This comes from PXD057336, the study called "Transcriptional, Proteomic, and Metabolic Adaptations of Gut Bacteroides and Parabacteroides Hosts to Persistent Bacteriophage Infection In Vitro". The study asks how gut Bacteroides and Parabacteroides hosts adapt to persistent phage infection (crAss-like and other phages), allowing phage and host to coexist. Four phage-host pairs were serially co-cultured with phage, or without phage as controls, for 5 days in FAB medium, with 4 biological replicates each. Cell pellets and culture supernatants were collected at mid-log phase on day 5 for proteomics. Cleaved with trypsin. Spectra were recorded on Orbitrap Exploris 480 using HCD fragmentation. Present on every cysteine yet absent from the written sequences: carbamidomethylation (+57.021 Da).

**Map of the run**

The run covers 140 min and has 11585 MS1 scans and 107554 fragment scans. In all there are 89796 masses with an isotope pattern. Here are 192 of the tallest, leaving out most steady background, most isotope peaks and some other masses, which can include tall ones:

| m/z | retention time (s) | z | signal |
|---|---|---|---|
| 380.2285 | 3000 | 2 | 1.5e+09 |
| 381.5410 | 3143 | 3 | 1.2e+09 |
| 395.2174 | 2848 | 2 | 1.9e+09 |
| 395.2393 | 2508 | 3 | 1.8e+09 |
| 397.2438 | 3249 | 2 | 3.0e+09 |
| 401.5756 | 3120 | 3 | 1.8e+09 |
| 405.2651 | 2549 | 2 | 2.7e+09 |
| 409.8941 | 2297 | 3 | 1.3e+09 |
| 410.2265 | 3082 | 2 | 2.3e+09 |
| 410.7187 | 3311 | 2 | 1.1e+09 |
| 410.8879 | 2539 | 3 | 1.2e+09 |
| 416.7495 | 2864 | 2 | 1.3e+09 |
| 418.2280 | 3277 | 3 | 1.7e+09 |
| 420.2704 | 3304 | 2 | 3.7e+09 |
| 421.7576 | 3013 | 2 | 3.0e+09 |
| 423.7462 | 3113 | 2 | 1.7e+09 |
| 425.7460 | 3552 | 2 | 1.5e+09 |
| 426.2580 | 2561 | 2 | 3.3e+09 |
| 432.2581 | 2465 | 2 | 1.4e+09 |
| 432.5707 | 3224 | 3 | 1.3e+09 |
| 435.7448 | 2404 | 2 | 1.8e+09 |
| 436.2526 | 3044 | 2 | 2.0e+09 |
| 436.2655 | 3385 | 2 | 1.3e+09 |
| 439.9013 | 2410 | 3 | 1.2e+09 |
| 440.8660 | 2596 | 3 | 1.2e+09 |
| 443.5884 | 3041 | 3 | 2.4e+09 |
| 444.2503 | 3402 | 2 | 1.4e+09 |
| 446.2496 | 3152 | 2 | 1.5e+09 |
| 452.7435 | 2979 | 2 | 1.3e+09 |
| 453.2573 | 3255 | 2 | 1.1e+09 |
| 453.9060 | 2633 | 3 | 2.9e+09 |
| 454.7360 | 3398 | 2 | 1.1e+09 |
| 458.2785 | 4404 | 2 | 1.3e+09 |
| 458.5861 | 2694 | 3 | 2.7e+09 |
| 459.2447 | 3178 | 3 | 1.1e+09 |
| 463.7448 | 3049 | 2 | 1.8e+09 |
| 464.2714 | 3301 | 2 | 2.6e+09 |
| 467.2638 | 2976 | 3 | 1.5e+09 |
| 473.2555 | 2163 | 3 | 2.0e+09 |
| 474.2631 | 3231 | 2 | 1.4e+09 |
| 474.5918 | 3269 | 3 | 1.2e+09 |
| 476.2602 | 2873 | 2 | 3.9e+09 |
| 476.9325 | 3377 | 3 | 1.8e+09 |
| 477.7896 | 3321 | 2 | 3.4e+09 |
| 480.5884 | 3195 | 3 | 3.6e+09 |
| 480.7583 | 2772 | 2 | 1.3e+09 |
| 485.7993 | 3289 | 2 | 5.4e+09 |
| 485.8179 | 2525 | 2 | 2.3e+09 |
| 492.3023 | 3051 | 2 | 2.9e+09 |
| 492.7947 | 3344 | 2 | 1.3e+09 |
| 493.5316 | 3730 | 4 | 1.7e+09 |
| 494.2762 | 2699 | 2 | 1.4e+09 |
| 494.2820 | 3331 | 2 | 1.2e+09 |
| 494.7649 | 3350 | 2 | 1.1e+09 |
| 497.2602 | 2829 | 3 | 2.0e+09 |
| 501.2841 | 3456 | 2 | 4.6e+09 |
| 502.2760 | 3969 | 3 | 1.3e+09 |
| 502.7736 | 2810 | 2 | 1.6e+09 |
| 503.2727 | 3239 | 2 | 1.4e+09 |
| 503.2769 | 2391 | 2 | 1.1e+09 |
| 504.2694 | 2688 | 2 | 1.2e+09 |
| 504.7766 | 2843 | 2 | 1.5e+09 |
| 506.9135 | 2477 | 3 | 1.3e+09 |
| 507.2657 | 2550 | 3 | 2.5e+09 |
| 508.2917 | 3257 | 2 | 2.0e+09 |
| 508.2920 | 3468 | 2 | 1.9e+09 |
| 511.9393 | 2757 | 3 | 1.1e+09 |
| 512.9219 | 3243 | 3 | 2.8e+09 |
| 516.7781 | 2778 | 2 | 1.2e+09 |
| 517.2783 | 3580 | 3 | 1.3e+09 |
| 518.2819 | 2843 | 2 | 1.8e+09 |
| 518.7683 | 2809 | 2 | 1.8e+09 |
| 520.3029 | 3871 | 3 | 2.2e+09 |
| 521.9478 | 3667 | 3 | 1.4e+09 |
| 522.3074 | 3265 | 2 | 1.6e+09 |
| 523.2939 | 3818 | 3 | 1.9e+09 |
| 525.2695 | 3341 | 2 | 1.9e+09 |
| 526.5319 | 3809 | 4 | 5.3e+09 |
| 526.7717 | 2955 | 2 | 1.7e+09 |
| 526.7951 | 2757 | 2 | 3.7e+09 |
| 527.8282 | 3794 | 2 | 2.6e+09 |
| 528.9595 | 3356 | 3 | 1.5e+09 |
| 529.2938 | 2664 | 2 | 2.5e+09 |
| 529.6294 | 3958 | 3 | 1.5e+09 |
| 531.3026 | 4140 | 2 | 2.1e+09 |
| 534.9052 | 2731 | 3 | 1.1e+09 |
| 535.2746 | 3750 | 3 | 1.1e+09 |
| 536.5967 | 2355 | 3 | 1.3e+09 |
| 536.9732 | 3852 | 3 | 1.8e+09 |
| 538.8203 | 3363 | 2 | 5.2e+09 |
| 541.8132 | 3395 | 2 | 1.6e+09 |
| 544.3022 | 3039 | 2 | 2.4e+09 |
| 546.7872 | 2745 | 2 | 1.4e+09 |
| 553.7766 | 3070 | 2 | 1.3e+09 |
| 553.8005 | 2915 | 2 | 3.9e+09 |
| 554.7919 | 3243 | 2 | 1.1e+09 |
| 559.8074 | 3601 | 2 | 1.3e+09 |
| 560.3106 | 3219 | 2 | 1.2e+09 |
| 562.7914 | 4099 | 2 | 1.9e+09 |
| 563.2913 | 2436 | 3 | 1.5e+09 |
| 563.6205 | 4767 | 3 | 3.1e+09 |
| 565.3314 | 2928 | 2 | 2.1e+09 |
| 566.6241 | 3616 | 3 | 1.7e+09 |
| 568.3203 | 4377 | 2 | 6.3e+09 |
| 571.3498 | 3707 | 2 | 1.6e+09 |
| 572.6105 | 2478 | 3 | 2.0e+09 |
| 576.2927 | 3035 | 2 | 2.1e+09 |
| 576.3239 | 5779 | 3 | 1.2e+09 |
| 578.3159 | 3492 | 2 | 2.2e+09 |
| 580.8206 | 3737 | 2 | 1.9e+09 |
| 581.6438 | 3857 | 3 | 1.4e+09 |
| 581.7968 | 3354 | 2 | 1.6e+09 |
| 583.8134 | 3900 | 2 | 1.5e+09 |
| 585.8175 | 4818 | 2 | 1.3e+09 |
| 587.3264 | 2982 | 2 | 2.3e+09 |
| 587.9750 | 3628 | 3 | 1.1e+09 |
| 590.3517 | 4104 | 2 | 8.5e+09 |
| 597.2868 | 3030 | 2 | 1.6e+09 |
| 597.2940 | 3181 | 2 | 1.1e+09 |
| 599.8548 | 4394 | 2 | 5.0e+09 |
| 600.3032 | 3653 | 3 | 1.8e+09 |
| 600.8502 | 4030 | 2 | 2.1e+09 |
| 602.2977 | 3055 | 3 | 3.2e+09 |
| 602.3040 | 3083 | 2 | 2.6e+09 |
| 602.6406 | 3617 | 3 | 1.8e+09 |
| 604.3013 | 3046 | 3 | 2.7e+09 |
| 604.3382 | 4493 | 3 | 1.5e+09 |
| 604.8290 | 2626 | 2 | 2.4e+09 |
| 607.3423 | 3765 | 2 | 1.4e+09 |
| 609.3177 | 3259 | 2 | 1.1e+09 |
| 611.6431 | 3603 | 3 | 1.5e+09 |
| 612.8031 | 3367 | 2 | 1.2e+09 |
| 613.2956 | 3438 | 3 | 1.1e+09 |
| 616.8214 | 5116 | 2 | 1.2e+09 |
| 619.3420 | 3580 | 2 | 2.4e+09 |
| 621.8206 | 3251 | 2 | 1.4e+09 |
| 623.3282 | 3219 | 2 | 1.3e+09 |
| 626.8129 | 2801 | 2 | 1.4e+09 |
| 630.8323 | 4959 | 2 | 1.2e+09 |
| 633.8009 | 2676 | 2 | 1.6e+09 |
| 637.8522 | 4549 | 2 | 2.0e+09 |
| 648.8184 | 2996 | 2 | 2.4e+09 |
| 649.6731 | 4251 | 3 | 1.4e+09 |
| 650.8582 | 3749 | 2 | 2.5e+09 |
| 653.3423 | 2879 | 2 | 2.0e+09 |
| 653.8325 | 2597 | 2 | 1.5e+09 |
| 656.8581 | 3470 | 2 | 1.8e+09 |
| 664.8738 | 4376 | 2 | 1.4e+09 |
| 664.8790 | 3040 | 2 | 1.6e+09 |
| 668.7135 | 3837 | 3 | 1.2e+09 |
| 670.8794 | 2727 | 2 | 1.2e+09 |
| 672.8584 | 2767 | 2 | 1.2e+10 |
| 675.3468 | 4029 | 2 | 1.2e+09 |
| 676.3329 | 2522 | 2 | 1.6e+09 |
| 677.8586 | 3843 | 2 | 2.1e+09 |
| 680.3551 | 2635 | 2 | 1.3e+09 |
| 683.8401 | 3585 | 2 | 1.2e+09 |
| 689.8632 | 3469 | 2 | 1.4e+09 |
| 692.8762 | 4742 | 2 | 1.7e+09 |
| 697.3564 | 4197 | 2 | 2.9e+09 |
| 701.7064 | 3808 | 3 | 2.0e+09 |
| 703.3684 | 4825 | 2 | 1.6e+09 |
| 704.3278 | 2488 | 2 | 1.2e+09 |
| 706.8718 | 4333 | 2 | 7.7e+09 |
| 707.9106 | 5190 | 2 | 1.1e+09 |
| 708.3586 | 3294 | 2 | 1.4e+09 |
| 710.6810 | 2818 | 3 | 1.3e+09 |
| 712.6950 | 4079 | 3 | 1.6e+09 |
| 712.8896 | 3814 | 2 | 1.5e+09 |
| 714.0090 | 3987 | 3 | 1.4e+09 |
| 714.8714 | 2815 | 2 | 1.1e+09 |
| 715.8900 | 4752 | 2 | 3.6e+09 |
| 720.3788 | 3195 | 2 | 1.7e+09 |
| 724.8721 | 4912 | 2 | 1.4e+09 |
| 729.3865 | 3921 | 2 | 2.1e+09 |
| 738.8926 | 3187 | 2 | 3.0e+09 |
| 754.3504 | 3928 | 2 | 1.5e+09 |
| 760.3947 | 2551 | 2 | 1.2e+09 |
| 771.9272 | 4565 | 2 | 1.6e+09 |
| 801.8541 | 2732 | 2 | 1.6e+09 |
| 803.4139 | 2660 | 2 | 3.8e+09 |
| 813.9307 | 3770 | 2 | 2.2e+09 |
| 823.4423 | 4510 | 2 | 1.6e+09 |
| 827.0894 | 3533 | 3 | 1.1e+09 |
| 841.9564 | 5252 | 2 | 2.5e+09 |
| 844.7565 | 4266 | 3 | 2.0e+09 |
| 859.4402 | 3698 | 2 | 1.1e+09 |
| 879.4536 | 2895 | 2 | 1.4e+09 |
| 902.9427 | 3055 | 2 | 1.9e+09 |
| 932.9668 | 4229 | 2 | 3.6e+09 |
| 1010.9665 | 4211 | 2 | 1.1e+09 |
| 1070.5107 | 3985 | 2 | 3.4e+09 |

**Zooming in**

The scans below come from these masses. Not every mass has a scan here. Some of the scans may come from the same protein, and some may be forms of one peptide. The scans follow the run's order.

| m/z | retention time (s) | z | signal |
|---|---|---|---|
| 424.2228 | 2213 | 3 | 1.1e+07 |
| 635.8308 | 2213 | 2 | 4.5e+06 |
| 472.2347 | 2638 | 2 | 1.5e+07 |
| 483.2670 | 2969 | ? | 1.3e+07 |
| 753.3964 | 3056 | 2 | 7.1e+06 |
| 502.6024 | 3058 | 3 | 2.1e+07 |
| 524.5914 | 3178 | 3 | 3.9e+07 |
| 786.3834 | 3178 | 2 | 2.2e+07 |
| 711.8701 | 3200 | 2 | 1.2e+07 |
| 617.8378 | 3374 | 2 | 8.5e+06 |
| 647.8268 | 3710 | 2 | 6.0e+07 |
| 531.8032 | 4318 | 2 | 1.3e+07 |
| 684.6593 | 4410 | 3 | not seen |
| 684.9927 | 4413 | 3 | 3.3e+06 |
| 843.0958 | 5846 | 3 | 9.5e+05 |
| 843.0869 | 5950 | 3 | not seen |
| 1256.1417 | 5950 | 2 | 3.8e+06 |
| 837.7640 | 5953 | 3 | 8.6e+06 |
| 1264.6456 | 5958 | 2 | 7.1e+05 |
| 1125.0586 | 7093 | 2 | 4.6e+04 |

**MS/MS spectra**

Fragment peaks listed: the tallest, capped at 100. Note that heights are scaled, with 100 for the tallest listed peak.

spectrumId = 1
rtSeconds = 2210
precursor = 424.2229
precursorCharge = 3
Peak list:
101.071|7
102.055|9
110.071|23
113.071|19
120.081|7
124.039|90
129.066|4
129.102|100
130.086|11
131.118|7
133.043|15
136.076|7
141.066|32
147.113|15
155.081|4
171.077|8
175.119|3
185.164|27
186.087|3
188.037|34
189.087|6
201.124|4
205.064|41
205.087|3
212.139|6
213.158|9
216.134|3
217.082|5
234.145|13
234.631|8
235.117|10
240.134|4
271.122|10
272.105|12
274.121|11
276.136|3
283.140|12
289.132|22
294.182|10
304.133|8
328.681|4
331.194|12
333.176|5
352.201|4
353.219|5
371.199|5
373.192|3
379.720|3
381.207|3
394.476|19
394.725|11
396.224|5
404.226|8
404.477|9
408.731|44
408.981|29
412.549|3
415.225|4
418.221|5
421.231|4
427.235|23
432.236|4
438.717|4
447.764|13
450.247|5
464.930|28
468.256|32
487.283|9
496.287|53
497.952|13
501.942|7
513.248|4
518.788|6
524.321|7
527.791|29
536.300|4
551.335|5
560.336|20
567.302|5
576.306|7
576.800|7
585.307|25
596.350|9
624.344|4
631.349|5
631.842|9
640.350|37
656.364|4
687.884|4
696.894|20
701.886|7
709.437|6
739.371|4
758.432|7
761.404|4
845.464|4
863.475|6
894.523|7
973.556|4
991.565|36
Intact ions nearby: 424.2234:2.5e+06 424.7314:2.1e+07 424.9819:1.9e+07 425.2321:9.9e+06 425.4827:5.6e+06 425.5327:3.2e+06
Possible sequences:
#1 TDLREPQHFK (very strong, 99%)
Protein: ATP-dependent Clp protease adapter protein ClpS (clpS, A0A3E4KYE7, Bacteroides intestinalis)
Annotation:
- 101.071: imm. Q
- 102.055: imm. E
- 110.071: imm. H
- 120.081: imm. F
- 129.102: y1-H2O+
- 130.086: y1-NH3+
- 147.113: y1+
- 189.087: a2+
- 217.082: b2+
- 234.631: b4-H2O++
- 294.182: y2+
- 328.681: y5++
- 352.201: y8+++
- 418.221: precursor-H2O+++
- 468.256: b4-H2O+
- 518.788: y8-H2O++
- 527.791: y8++
- 576.306: y9-H2O++
- 576.800: y9-NH3++
- 585.307: y9++
- 656.364: y5+
Apparently also in the isolation window: GM[Oxidation]VLCKPGQIKPHSK (4+, m/z 424.73): b2+ 205.064, y2+ 234.145, b3+ 304.133, y5+ 596.350, y6+ 709.437, y9+ 991.565

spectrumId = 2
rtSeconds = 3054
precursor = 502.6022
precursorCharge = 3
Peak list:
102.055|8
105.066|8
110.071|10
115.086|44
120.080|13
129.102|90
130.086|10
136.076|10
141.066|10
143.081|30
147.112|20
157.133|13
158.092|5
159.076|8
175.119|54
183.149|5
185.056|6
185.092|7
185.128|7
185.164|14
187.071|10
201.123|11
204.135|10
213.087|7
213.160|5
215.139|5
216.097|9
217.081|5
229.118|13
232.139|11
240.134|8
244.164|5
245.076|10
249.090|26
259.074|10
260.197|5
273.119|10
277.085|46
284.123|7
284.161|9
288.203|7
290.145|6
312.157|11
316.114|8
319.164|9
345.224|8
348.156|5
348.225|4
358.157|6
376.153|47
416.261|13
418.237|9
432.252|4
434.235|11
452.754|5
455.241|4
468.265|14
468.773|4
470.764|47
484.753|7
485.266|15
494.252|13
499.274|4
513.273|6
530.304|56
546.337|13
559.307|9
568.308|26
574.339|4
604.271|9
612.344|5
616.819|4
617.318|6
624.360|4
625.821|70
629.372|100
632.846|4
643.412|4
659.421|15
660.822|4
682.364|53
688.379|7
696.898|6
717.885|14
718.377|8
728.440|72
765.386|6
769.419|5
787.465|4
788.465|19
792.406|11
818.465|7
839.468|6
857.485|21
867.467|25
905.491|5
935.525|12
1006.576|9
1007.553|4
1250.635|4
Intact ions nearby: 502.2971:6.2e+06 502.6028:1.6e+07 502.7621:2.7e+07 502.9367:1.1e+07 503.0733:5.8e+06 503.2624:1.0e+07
Possible sequences:
#1 AALDEAFEIKKDR (very strong, 99%)
Protein: N-succinylornithine carbamoyltransferase (argF', A0A412YLB1, Bacteroides intestinalis)
Annotation:
- 102.055: imm. E
- 115.086: a2+
- 120.080: imm. F
- 143.081: b2+
- 158.092: y1-NH3+
- 175.119: y1+
- 273.119: y2-NH3+
- 290.145: y2+
- 316.114: int DEA
- 348.156: int EAF
- 418.237: y3+
- 455.241: y11+++
- 468.265: y7++
- 546.337: y4+
- 559.307: y9-H2O++
- 568.308: y9++
- 616.819: y10-H2O++
- 617.318: y10-NH3++
- 625.821: y10++
- 659.421: y5+
- 682.364: y11++
- 717.885: y12++
- 788.465: y6+
- 935.525: y7+
- 1006.576: y8+
- 1250.635: y10+
Apparently also in the isolation window: M[Oxidation]EVVNALGR (2+, m/z 502.76): y2+ 232.139, b2+ 277.085, y3+ 345.224, b3+ 376.153, y4+ 416.261, y5+ 530.304, y6+ 629.372, y7+ 728.440, y8+ 857.485

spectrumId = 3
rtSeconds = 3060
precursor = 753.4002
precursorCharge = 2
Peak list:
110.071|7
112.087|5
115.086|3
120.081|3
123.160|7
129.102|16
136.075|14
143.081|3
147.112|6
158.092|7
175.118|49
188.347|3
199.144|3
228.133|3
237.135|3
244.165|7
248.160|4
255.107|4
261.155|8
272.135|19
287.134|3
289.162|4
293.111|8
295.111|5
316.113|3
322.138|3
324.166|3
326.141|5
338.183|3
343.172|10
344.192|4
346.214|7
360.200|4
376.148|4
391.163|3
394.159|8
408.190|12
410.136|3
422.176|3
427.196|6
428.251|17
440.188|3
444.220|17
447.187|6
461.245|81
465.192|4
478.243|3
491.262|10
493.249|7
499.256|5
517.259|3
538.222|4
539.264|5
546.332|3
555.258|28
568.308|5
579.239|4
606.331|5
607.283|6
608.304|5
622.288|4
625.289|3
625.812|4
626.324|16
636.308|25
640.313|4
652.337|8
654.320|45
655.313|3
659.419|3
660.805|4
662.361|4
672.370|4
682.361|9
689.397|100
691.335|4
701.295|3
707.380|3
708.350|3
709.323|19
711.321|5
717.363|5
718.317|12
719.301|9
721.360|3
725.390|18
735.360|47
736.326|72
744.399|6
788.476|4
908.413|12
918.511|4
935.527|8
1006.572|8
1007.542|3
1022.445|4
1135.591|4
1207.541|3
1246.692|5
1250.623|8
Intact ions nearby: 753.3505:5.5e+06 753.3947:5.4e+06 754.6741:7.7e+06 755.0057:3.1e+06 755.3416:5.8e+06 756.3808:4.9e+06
The same neutral mass as scan 2, in a different charge state and at about the same time. Recurring here: that scan's y4+, y5+, y7+, y8+, y9++, y10+, y10++ and y11++.
Possible sequences:
#1 AALDEAFEIKKDR (very strong, 99%)
Protein: N-succinylornithine carbamoyltransferase (argF', A0A412YLB1, Bacteroides intestinalis)
Annotation:
- 112.087: imm. R-NH3
- 115.086: a2+
- 120.081: imm. F
- 143.081: b2+
- 158.092: y1-NH3+
- 175.118: y1+
- 272.135: y2-H2O+
- 546.332: y4+
- 568.308: y9++
- 625.812: y10++
- 659.419: y5+
- 682.361: y11++
- 744.399: precursor-H2O++
- 918.511: y7-NH3+
- 935.527: y7+
- 1006.572: y8+
- 1135.591: y9+
- 1250.623: y10+

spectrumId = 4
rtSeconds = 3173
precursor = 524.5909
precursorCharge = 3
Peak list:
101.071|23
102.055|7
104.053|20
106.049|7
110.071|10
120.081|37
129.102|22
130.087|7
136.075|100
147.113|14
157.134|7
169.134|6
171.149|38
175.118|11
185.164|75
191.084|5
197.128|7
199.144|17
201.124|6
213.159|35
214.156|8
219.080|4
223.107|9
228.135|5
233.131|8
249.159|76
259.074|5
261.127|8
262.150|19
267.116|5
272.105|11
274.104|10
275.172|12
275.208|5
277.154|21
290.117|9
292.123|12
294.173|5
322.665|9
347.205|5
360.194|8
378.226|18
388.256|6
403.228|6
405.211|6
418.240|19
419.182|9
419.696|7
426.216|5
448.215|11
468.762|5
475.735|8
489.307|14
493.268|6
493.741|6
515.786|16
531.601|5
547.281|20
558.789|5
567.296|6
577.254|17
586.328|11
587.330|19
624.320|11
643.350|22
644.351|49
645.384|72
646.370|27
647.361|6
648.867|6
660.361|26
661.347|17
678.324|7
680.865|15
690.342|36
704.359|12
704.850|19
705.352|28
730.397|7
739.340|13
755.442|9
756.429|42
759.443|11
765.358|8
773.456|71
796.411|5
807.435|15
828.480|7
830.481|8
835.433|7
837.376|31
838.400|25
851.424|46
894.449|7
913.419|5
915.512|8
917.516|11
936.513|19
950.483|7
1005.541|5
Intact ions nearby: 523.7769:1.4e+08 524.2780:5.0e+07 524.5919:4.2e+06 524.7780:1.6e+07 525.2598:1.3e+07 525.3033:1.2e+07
Possible sequences:
#1 YSGRPVFSMEAATR (very strong, 99%)
Protein: N-succinylornithine carbamoyltransferase (argF', A0A412YLB1, Bacteroides intestinalis)
Annotation:
- 102.055: imm. E
- 104.053: imm. M
- 120.081: imm. F
- 136.075: imm. Y
- 175.118: y1+
- 223.107: a2+
- 290.117: b3-H2O+
- 347.205: y3+
- 418.240: y4+
- 547.281: y5+
- 624.320: y11-NH3++
- 661.347: y12++
- 678.324: y6+
- 704.850: y13++
- 705.352: y13++ iso1
- 765.358: y7+
- 894.449: b8+
Apparently also in the isolation window: VLM[Oxidation]LEADSR (2+, m/z 525.27): b2+ 213.159, y2+ 262.150, b3+ 360.194, y4+ 448.215, y5+ 577.254, y6+ 690.342, y7+ 837.376

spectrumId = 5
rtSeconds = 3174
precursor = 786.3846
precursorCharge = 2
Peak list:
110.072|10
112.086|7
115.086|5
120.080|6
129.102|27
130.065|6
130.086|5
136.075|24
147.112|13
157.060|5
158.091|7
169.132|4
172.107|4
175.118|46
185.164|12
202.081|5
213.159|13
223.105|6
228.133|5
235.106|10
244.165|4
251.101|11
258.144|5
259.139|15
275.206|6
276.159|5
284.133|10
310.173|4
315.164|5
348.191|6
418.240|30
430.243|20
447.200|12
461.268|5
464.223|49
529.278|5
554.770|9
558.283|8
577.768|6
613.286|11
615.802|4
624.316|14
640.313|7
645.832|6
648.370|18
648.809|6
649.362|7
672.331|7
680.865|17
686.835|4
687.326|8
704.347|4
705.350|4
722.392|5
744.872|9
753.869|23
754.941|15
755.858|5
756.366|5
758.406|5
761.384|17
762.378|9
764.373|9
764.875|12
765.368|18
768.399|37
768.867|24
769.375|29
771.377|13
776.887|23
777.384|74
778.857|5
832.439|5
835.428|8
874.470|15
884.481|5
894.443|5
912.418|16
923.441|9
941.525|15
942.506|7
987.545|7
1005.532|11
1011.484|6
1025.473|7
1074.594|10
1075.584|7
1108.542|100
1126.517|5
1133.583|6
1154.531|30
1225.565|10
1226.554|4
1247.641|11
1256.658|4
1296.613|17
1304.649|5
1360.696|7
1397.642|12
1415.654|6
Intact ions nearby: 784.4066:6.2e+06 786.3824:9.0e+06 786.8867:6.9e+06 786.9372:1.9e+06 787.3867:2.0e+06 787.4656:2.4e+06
The same neutral mass as scan 4, in a different charge state and at about the same time. The peaks in common include that scan's b8+, y1+, y4+ and y7+.
Possible sequences:
#1 YSGRPVFSMEAATR (very strong, 99%)
Protein: N-succinylornithine carbamoyltransferase (argF', A0A412YLB1, Bacteroides intestinalis)
Annotation:
- 112.086: imm. R-NH3
- 120.080: imm. F
- 136.075: imm. Y
- 158.091: y1-NH3+
- 175.118: y1+
- 223.105: a2+
- 235.106: int FS
- 251.101: b2+
- 259.139: y2-NH3+
- 418.240: y4+
- 447.200: b4-NH3+
- 464.223: b4+
- 529.278: y5-H2O+
- 554.770: y10++
- 577.768: b10++
- 613.286: b11++
- 624.316: y11-NH3++
- 648.809: b12++
- 765.368: y7+
- 777.384: precursor-H2O++
- 894.443: b8+
- 912.418: y8+
- 1011.484: y9+
- 1025.473: b9+
- 1108.542: y10+
- 1154.531: b10+
- 1225.565: b11+
- 1247.641: y11-NH3+
- 1296.613: b12+
- 1304.649: y12-NH3+
- 1397.642: b13+

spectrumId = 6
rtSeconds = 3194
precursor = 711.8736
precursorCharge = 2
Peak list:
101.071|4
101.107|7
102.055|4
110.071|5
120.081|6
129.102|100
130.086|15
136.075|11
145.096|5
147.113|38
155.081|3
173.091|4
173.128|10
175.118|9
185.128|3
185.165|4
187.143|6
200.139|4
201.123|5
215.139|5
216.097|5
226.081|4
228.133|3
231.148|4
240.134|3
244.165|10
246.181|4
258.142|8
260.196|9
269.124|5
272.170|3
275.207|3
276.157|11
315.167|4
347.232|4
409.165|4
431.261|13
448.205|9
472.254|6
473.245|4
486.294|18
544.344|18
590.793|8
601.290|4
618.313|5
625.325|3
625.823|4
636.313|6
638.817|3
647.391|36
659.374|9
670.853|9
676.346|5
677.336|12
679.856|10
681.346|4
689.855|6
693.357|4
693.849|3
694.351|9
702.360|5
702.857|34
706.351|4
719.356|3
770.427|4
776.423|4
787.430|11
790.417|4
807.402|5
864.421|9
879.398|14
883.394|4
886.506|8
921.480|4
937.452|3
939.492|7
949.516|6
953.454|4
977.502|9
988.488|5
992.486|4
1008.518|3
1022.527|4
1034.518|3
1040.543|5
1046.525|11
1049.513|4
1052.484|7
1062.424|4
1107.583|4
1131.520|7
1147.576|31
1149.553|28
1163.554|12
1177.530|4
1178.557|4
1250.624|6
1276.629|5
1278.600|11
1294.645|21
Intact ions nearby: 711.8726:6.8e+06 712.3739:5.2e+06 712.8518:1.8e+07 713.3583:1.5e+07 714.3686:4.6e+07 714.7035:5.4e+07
Possible sequences:
#1 KFTCVQDIGNLK (very strong, 99%)
Protein: N-succinylornithine carbamoyltransferase (argF', A0A412YLB1, Bacteroides intestinalis)
Annotation:
- 101.071: imm. Q
- 101.107: a1+
- 120.081: imm. F
- 129.102: y1-H2O+
- 130.086: y1-NH3+
- 147.113: y1+
- 260.196: y2+
- 431.261: y4+
- 544.344: y5+
- 618.313: b5-H2O+
- 636.313: b5+
- 638.817: b11++
- 659.374: y6+
- 702.857: precursor-H2O++
- 787.430: y7+
- 879.398: b7+
- 886.506: y8+
- 992.486: b8+
- 1046.525: y9+
- 1049.513: b9+
- 1147.576: y10+
- 1163.554: b10+
- 1276.629: b11+
- 1294.645: y11+
Apparently also in the isolation window: SRLDSFTGIGDEK (2+, m/z 712.85): y2+ 276.157, y4+ 448.205, b4+ 472.254, b6+ 706.351, y7+ 719.356, b7+ 807.402, b8+ 864.421, y9+ 953.454, b9+ 977.502, b10+ 1034.518, b11+ 1149.553, b12+ 1278.600

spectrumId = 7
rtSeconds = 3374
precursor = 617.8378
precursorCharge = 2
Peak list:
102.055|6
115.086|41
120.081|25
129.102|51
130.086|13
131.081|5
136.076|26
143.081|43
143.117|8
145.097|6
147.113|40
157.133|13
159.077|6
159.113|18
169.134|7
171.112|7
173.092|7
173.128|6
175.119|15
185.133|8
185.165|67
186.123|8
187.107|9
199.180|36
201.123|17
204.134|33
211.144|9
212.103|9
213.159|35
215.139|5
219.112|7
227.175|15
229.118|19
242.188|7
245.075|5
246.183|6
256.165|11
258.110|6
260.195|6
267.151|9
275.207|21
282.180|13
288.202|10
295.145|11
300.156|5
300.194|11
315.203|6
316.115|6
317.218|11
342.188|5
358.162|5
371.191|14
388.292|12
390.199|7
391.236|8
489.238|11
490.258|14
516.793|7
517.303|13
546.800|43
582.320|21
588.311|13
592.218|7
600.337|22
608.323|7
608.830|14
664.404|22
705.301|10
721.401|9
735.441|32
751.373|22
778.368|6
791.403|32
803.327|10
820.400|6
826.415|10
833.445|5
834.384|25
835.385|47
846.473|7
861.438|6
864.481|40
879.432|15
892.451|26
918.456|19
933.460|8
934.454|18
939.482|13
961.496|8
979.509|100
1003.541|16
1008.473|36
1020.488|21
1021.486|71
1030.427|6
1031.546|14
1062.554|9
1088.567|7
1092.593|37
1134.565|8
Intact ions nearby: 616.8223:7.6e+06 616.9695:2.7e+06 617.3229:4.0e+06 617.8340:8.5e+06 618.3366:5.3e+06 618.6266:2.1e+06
Against scan 2, this peptide measures about 271.12 Da lighter. Recurring here: scan 2's b2+. Shifted by that mass: scan 2's y3+ to 147.113 (y1+ here), y4+ to 275.207 (y2+ here), y5+ to 388.292 (y3+ here), y7+ to 664.404 (y5+ here), y8+ to 735.441 (y6+ here).
Possible sequences:
#1 AALDEAFEIKK (very strong, 99%)
Protein: N-succinylornithine carbamoyltransferase (argF', A0A412YLB1, Bacteroides intestinalis)
Annotation:
- 102.055: imm. E
- 115.086: a2+
- 120.081: imm. F
- 129.102: y1-H2O+
- 130.086: y1-NH3+
- 143.081: b2+
- 147.113: y1+
- 256.165: b3+
- 275.207: y2+
- 300.156: int ALD
- 316.115: int DEA
- 358.162: int LDE
- 371.191: b4+
- 388.292: y3+
- 490.258: y8++
- 546.800: y9++
- 582.320: y10++
- 608.830: precursor-H2O++
- 664.404: y5+
- 735.441: y6+
- 846.473: y7-H2O+
- 864.481: y7+
- 961.496: y8-H2O+
- 979.509: y8+
- 1088.567: b10+
- 1092.593: y9+
Apparently also in the isolation window: VLSVGDDTEIGK (2+, m/z 616.82): y2+ 204.134, b2+ 213.159, b3+ 300.194, y3+ 317.218, y8+ 834.384, y10+ 1020.488

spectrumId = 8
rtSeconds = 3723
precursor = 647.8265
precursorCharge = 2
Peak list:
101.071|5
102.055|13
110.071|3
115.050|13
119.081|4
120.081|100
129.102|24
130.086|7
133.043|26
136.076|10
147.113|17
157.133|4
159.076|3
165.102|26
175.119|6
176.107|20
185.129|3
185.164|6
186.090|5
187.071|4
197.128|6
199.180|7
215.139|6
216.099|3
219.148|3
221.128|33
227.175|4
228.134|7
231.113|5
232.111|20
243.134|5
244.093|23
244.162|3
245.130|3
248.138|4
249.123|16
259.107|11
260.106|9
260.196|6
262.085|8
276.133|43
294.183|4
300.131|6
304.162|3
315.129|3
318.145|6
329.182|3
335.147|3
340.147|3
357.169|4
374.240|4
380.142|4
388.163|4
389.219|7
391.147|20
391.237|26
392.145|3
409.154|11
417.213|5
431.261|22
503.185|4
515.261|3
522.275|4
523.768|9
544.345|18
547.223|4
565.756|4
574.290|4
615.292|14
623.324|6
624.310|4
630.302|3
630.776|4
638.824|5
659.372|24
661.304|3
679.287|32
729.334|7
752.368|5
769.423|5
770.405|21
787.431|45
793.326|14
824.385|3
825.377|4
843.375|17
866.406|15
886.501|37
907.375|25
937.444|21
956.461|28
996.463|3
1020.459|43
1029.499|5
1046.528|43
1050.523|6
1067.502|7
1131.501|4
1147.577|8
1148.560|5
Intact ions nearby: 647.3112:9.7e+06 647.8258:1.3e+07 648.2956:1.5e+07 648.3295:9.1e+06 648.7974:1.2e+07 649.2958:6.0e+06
Against scan 6, this peptide measures about 128.09 Da lighter. The peaks in common include that scan's y2+, y4+, y5+, y6+, y7+, y8+, y9+ and y10+.
Possible sequences:
#1 FTCVQDIGNLK (very strong, 99%)
Protein: N-succinylornithine carbamoyltransferase (argF', A0A412YLB1, Bacteroides intestinalis)
Annotation:
- 101.071: imm. Q
- 120.081: imm. F
- 129.102: y1-H2O+
- 130.086: y1-NH3+
- 133.043: imm. C(cam)
- 147.113: y1+
- 216.099: int QD-CO
- 221.128: a2+
- 228.134: int VQ
- 231.113: b2-H2O+
- 232.111: int CV-CO
- 244.093: int QD
- 249.123: b2+
- 260.106: int CV
- 260.196: y2+
- 262.085: int TC
- 374.240: y3+
- 388.163: int CVQ
- 391.147: b3-H2O+
- 409.154: b3+
- 431.261: y4+
- 523.768: y9++
- 544.345: y5+
- 574.290: y10++
- 638.824: precursor-H2O++
- 659.372: y6+
- 769.423: y7-H2O+
- 770.405: y7-NH3+
- 787.431: y7+
- 886.501: y8+
- 1029.499: y9-NH3+
- 1046.528: y9+
- 1147.577: y10+
Apparently also in the isolation window: FQLNNPMM[Oxidation]ER (2+, m/z 648.30): y1+ 175.119, b2+ 276.133, y2+ 304.162, b3+ 389.219, y5+ 679.287, y7+ 907.375, y8+ 1020.459

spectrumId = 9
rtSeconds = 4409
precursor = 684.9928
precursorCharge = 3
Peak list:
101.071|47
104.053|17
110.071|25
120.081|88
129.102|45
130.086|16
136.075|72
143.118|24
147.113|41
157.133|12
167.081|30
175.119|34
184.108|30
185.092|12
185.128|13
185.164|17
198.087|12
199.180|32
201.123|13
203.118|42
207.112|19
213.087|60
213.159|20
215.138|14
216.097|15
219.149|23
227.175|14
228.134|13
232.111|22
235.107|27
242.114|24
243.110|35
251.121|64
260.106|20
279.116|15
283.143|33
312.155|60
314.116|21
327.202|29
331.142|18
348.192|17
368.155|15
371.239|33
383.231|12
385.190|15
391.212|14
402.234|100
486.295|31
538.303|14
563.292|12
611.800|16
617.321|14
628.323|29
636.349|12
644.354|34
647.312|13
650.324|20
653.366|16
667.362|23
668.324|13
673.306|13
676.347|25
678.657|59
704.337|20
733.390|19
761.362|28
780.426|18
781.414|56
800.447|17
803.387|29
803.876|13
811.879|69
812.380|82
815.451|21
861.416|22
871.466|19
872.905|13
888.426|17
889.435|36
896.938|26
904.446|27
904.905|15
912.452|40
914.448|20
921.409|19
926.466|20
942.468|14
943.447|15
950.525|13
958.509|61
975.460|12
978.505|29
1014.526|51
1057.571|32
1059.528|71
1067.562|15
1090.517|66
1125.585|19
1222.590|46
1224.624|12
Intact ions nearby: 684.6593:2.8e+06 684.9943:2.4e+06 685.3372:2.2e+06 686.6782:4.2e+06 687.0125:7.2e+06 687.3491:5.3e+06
Possible sequences:
#1 QMAVTNNAYFMHCLPVR isolated at M+1 (very strong, 99%)
Protein: N-succinylornithine carbamoyltransferase (argF', A0A412YLB1, Bacteroides intestinalis)
Annotation:
- 101.071: a1+
- 104.053: imm. M
- 110.071: imm. H
- 120.081: imm. F
- 136.075: imm. Y
- 175.119: y1+
- 232.111: a2+
- 260.106: b2+
- 314.116: b3-NH3+
- 331.142: b3+
- 371.239: y3+
- 391.212: y6++
- 611.800: y9++
- 644.354: y5+
- 647.312: y10++
- 678.657: precursor-H2O+++
- 704.337: y11++
- 761.362: y12++
- 781.414: y6+
- 811.879: y13++
- 812.380: b8-H2O+
- 861.416: y14++
- 888.426: y15-NH3++
- 896.938: y15++
- 912.452: y7+
- 1059.528: y8+
- 1222.590: y9+

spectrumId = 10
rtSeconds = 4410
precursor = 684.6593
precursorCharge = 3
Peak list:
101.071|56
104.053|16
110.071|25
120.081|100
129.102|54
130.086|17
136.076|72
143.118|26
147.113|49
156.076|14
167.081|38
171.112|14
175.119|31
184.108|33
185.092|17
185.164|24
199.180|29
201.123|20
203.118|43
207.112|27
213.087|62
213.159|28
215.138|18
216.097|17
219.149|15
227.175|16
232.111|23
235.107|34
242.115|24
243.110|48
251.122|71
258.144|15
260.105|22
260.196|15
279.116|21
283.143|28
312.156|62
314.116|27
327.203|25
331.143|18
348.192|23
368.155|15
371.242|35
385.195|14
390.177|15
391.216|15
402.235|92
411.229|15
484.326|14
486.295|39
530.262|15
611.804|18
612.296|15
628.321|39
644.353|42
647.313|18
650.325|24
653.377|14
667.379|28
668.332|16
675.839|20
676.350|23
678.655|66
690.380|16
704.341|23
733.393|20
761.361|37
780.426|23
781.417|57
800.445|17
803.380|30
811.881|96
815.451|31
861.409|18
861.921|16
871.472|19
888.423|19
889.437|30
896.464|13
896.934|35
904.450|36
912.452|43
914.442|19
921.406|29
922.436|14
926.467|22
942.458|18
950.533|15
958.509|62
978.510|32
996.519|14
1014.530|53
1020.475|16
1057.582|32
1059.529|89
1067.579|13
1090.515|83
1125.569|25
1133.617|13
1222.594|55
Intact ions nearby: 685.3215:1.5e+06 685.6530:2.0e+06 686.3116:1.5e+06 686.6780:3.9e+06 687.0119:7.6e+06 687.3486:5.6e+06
Possible sequences:
#1 QMAVTNNAYFMHCLPVR (very strong, 99%)
Protein: N-succinylornithine carbamoyltransferase (argF', A0A412YLB1, Bacteroides intestinalis)
Annotation:
- 101.071: a1+
- 104.053: imm. M
- 110.071: imm. H
- 120.081: imm. F
- 136.076: imm. Y
- 175.119: y1+
- 232.111: a2+
- 260.105: b2+
- 314.116: b3-NH3+
- 331.143: b3+
- 371.242: y3+
- 391.216: y6++
- 484.326: y4+
- 530.262: y8++
- 611.804: y9++
- 644.353: y5+
- 647.313: y10++
- 678.655: precursor-H2O+++
- 704.341: y11++
- 761.361: y12++
- 781.417: y6+
- 803.380: y13-NH3++
- 811.881: y13++
- 861.409: y14++
- 888.423: y15-NH3++
- 896.934: y15++
- 912.452: y7+
- 1059.529: y8+
- 1222.594: y9+
Apparently also in the isolation window: PDVVSAFHQLQK (2+, m/z 684.86): y1+ 147.113, b2+ 213.087, b3+ 312.156, y5+ 653.377, y6+ 800.445, y7+ 871.472, y8+ 958.509, y9+ 1057.582

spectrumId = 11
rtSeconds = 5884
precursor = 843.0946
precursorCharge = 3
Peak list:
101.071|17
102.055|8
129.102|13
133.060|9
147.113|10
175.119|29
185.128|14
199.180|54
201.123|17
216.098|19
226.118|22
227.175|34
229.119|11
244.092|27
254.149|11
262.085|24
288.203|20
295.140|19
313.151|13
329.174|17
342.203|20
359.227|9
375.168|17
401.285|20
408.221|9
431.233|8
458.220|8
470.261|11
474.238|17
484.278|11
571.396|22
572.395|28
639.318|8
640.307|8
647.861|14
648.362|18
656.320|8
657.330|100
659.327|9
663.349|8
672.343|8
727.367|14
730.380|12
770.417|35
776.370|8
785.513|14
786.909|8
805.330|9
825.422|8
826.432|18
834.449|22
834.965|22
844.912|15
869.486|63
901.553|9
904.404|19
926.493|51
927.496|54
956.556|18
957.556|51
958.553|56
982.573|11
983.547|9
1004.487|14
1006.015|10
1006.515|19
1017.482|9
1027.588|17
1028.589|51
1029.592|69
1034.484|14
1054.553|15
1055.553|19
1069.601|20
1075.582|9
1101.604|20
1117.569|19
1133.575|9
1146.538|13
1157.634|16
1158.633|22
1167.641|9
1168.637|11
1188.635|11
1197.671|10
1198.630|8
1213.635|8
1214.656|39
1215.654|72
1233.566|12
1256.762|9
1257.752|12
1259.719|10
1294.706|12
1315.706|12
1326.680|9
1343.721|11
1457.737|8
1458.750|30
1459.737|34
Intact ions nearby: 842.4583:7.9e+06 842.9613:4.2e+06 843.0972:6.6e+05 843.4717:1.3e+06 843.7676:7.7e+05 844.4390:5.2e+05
Possible sequences:
#1 NM[Oxidation]IVTDDVIESPQSIVIPEAANR (very strong, 99%)
Protein: N-succinylornithine carbamoyltransferase (argF', A0A412YLB1, Bacteroides intestinalis)
Annotation:
- 101.071: imm. Q
- 102.055: imm. E
- 175.119: y1+
- 262.085: b2+
- 295.140: int SPQ-H2O
- 313.151: int SPQ
- 329.174: y6++
- 375.168: b3+
- 431.233: y4+
- 474.238: b4+
- 639.318: y6-H2O+
- 640.307: y6-NH3+
- 647.861: y12++
- 648.362: y12++ iso1
- 657.330: y6+
- 770.417: y7+
- 805.330: b7+
- 869.486: y8+
- 904.404: b8+
- 982.573: y9+
- 1017.482: b9+
- 1069.601: y10+
- 1146.538: b10+
- 1197.671: y11+
- 1233.566: b11+
- 1294.706: y12+
Apparently also in the isolation window: LLDQGEAGDNVGLLLR (2+, m/z 841.96): b2+ 227.175, y2+ 288.203, b3+ 342.203, y3+ 401.285, b4+ 470.261, y5+ 571.396, b6+ 656.320, y9+ 956.556, y10+ 1027.588

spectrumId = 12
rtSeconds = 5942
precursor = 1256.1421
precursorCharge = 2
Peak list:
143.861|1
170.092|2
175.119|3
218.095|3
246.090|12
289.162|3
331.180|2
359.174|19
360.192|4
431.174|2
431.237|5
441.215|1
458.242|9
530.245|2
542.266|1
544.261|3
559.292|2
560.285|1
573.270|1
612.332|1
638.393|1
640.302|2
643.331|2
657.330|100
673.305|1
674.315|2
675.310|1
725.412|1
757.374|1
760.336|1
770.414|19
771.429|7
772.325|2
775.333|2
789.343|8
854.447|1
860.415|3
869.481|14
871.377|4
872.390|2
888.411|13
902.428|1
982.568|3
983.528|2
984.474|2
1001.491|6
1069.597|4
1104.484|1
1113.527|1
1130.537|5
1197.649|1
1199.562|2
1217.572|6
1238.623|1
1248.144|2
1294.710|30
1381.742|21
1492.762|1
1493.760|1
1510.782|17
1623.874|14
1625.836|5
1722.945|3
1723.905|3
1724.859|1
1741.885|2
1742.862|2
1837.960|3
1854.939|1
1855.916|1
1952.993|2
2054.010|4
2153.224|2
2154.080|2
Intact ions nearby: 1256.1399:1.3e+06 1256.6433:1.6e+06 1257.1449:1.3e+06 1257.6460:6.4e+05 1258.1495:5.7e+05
Against scan 11, this peptide measures about 15.99 Da lighter. The peaks in common include scan 11's y4+, y6+, y7+, y8+, y9+, y10+, y11+ and y12+. Shifted by that mass: scan 11's b2+ to 246.090, b3+ to 359.174, b4+ to 458.242, b7+ to 789.343, b8+ to 888.411.
Possible sequences:
#1 NMIVTDDVIESPQSIVIPEAANR (very strong, 99%)
Protein: N-succinylornithine carbamoyltransferase (argF', A0A412YLB1, Bacteroides intestinalis)
Annotation:
- 175.119: y1+
- 218.095: a2+
- 246.090: b2+
- 289.162: y2+
- 331.180: a3+
- 359.174: b3+
- 431.174: int VTDD
- 431.237: y4+
- 441.215: b4-NH3+
- 458.242: b4+
- 542.266: b5-NH3+
- 559.292: b5+
- 640.302: y6-NH3+
- 657.330: y6+
- 674.315: b6+
- 770.414: y7+
- 772.325: b7-NH3+
- 789.343: b7+
- 860.415: a8+
- 869.481: y8+
- 871.377: b8-NH3+
- 888.411: b8+
- 982.568: y9+
- 984.474: b9-NH3+
- 1001.491: b9+
- 1069.597: y10+
- 1130.537: b10+
- 1197.649: y11+
- 1199.562: b11-H2O+
- 1217.572: b11+
- 1294.710: y12+
- 1381.742: y13+
- 1492.762: y14-H2O+
- 1493.760: y14-NH3+
- 1510.782: y14+
- 1623.874: y15+
- 1722.945: y16+
- 1837.960: y17+
- 1854.939: b17+
- 1952.993: y18+

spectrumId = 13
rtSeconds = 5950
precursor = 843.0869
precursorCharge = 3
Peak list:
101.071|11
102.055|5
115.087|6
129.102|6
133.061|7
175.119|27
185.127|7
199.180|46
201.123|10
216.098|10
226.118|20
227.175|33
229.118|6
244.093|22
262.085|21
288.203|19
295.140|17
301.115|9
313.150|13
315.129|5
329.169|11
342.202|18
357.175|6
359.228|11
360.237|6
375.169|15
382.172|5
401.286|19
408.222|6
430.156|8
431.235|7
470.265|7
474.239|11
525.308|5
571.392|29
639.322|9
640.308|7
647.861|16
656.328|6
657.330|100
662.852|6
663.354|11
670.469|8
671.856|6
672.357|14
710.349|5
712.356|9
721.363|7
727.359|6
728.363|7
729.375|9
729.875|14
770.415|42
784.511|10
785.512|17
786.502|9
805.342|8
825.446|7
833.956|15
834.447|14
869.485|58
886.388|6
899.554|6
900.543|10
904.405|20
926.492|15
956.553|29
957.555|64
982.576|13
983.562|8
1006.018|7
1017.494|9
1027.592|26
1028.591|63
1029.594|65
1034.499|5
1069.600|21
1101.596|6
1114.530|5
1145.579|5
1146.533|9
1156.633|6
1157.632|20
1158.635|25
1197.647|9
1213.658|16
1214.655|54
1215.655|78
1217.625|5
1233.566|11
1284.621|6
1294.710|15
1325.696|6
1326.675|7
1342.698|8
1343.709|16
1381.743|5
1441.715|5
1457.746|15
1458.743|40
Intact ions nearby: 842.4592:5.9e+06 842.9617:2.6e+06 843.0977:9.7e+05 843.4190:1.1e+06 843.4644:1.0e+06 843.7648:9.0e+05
The same precursor as scan 11. Recurring here: scan 11's y6++, y7+, y8+, y9+, y10+, y11+, y12+ and y12++.
Possible sequences:
#1 NM[Oxidation]IVTDDVIESPQSIVIPEAANR (strong, 90%)
Protein: N-succinylornithine carbamoyltransferase (argF', A0A412YLB1, Bacteroides intestinalis)
Annotation:
- 101.071: imm. Q
- 102.055: imm. E
- 175.119: y1+
- 262.085: b2+
- 295.140: int SPQ-H2O
- 313.150: int SPQ
- 329.169: y6++
- 375.169: b3+
- 431.235: y4+
- 474.239: b4+
- 639.322: y6-H2O+
- 640.308: y6-NH3+
- 647.861: y12++
- 657.330: y6+
- 770.415: y7+
- 805.342: b7+
- 869.485: y8+
- 886.388: b8-H2O+
- 904.405: b8+
- 982.576: y9+
- 1017.494: b9+
- 1069.600: y10+
- 1146.533: b10+
- 1197.647: y11+
- 1233.566: b11+
- 1294.710: y12+
- 1381.743: y13+
Apparently also in the isolation window: LLDQGEAGDNVGLLLR (2+, m/z 841.96): b2+ 227.175, y2+ 288.203, b3+ 342.202, y3+ 401.286, y5+ 571.392, b6+ 656.328, b7+ 727.359, y9+ 956.553, y10+ 1027.592, y11+ 1156.633, y12+ 1213.658

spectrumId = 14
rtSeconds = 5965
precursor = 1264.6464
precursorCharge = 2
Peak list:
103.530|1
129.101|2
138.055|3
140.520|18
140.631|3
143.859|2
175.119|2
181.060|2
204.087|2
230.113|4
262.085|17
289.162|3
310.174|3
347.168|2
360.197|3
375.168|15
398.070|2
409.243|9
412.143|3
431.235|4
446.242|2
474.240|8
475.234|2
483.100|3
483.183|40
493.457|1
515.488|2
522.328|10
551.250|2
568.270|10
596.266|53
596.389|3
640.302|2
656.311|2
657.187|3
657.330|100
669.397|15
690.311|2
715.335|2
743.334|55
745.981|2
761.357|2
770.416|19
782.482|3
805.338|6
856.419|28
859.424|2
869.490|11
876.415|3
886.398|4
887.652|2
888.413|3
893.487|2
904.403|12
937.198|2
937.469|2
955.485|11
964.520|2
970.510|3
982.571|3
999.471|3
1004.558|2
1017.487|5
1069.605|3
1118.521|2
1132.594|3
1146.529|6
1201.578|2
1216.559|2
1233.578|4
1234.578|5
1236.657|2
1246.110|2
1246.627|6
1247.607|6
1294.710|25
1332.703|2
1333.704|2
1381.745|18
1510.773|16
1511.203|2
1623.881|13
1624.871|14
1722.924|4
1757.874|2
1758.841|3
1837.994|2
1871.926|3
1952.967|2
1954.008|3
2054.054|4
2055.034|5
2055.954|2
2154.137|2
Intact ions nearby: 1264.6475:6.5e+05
Possible sequences:
#1 NM[Oxidation]IVTDDVIESPQSIVIPEAANR isolated at M+1 (very strong, 99%)
Protein: N-succinylornithine carbamoyltransferase (argF', A0A412YLB1, Bacteroides intestinalis)
Annotation:
- 175.119: y1+
- 262.085: b2+
- 289.162: y2+
- 347.168: a3+
- 360.197: y3+
- 375.168: b3+
- 431.235: y4+
- 446.242: a4+
- 474.240: b4+
- 640.302: y6-NH3+
- 657.330: y6+
- 690.311: b6+
- 770.416: y7+
- 805.338: b7+
- 869.490: y8+
- 876.415: a8+
- 886.398: b8-H2O+
- 904.403: b8+
- 982.571: y9+
- 999.471: b9-H2O+
- 1017.487: b9+
- 1069.605: y10+
- 1146.529: b10+
- 1216.559: b11-NH3+
- 1233.578: b11+
- 1234.578: b11+ iso1
- 1294.710: y12+
- 1381.745: y13+
- 1510.773: y14+
- 1623.881: y15+
- 1624.871: y15+ iso1
- 1722.924: y16+
- 1757.874: b16+
- 1837.994: y17+
- 1952.967: y18+
- 2054.054: y19+

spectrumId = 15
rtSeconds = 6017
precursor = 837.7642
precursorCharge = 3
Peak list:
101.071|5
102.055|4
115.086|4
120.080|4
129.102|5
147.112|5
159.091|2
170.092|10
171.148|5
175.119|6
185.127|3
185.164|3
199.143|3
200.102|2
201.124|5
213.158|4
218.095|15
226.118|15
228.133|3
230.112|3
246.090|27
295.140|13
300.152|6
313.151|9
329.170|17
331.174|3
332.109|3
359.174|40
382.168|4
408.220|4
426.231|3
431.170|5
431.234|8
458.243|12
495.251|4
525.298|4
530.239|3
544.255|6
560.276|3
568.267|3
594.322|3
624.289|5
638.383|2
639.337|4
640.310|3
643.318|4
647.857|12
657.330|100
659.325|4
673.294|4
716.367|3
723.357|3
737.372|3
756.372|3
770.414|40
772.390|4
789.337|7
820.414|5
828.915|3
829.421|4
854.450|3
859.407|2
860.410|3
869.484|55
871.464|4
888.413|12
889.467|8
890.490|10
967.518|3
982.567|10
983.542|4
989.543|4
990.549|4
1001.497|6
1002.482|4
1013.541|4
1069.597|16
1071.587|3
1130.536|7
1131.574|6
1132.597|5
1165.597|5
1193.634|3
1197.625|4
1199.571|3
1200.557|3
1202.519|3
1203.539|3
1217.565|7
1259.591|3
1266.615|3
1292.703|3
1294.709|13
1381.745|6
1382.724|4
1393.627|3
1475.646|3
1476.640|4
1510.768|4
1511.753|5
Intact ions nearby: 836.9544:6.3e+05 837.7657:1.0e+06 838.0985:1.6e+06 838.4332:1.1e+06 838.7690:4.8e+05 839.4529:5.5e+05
Same neutral mass as scan 12, at another charge. Recurring here: scan 12's y4+, y6+, y7+, y8+, y9+, y10+, y12+ and y13+.
Possible sequences:
#1 NMIVTDDVIESPQSIVIPEAANR (very strong, 99%)
Protein: N-succinylornithine carbamoyltransferase (argF', A0A412YLB1, Bacteroides intestinalis)
Annotation:
- 101.071: imm. Q
- 102.055: imm. E
- 175.119: y1+
- 185.164: int IV-CO
- 201.124: int VT
- 213.158: int IV
- 218.095: a2+
- 226.118: int PQ
- 246.090: b2+
- 295.140: int SPQ-H2O
- 313.151: int SPQ
- 329.170: y6++
- 332.109: int TDD
- 359.174: b3+
- 426.231: int PQSI
- 431.234: y4+
- 458.243: b4+
- 560.276: y5+
- 638.383: int PQSIVI
- 640.310: y6-NH3+
- 647.857: y12++
- 657.330: y6+
- 770.414: y7+
- 789.337: b7+
- 869.484: y8+
- 888.413: b8+
- 982.567: y9+
- 1001.497: b9+
- 1069.597: y10+
- 1130.536: b10+
- 1217.565: b11+
- 1294.709: y12+
- 1381.745: y13+

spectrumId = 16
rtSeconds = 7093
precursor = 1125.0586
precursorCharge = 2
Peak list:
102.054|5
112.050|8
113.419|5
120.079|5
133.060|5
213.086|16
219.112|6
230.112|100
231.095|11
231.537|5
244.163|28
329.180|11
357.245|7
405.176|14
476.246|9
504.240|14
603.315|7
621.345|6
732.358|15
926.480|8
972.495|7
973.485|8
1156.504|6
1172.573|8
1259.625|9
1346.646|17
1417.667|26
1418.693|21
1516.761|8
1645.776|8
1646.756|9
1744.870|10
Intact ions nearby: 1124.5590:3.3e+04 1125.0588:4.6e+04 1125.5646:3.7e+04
Possible sequences: none found
Several fragments fit a peptide of similar m/z: AFGEVVEVASSAESTYTYIPK (2+, m/z 1124.56): b2+ 219.112, y2+ 244.163, b4+ 405.176, b6+ 603.315, b7+ 732.358, y12+ 1346.646, y14+ 1516.761, y16+ 1744.870

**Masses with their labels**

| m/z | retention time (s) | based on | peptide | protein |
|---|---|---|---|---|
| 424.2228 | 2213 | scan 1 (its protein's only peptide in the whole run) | TDLREPQHFK | clpS (rests on one peptide) |
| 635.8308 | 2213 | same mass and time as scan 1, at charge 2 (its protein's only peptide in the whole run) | TDLREPQHFK | clpS (rests on one peptide) |
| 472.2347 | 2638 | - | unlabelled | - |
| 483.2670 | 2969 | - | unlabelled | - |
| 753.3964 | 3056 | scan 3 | AALDEAFEIKKDR | argF' |
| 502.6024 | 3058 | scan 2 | AALDEAFEIKKDR | argF' |
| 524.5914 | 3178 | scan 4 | YSGRPVFSMEAATR | argF' |
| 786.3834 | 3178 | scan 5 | YSGRPVFSMEAATR | argF' |
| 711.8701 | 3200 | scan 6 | KFTCVQDIGNLK | argF' |
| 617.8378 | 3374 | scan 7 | AALDEAFEIKK | argF' |
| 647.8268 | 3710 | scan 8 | FTCVQDIGNLK | argF' |
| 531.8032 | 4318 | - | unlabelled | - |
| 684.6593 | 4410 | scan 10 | QMAVTNNAYFMHCLPVR | argF' |
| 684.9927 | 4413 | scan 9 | QMAVTNNAYFMHCLPVR isolated at M+1 | argF' |
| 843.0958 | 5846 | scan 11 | NM[Oxidation]IVTDDVIESPQSIVIPEAANR | argF' |
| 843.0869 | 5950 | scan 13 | NM[Oxidation]IVTDDVIESPQSIVIPEAANR | argF' |
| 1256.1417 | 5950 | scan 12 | NMIVTDDVIESPQSIVIPEAANR | argF' |
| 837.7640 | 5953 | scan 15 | NMIVTDDVIESPQSIVIPEAANR | argF' |
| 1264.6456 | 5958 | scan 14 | NM[Oxidation]IVTDDVIESPQSIVIPEAANR isolated at M+1 | argF' |
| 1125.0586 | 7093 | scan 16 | unlabelled | - |

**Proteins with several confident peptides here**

- Scans 2, 3, 4, 5, 6, 7, 8, 9, 10, 11, 12, 13, 14 and 15: 7 peptides of N-succinylornithine carbamoyltransferase (argF', A0A412YLB1, Bacteroides intestinalis). These scans cover residues 3-27, 133-146, 262-278 and 280-302 of its 317 residues.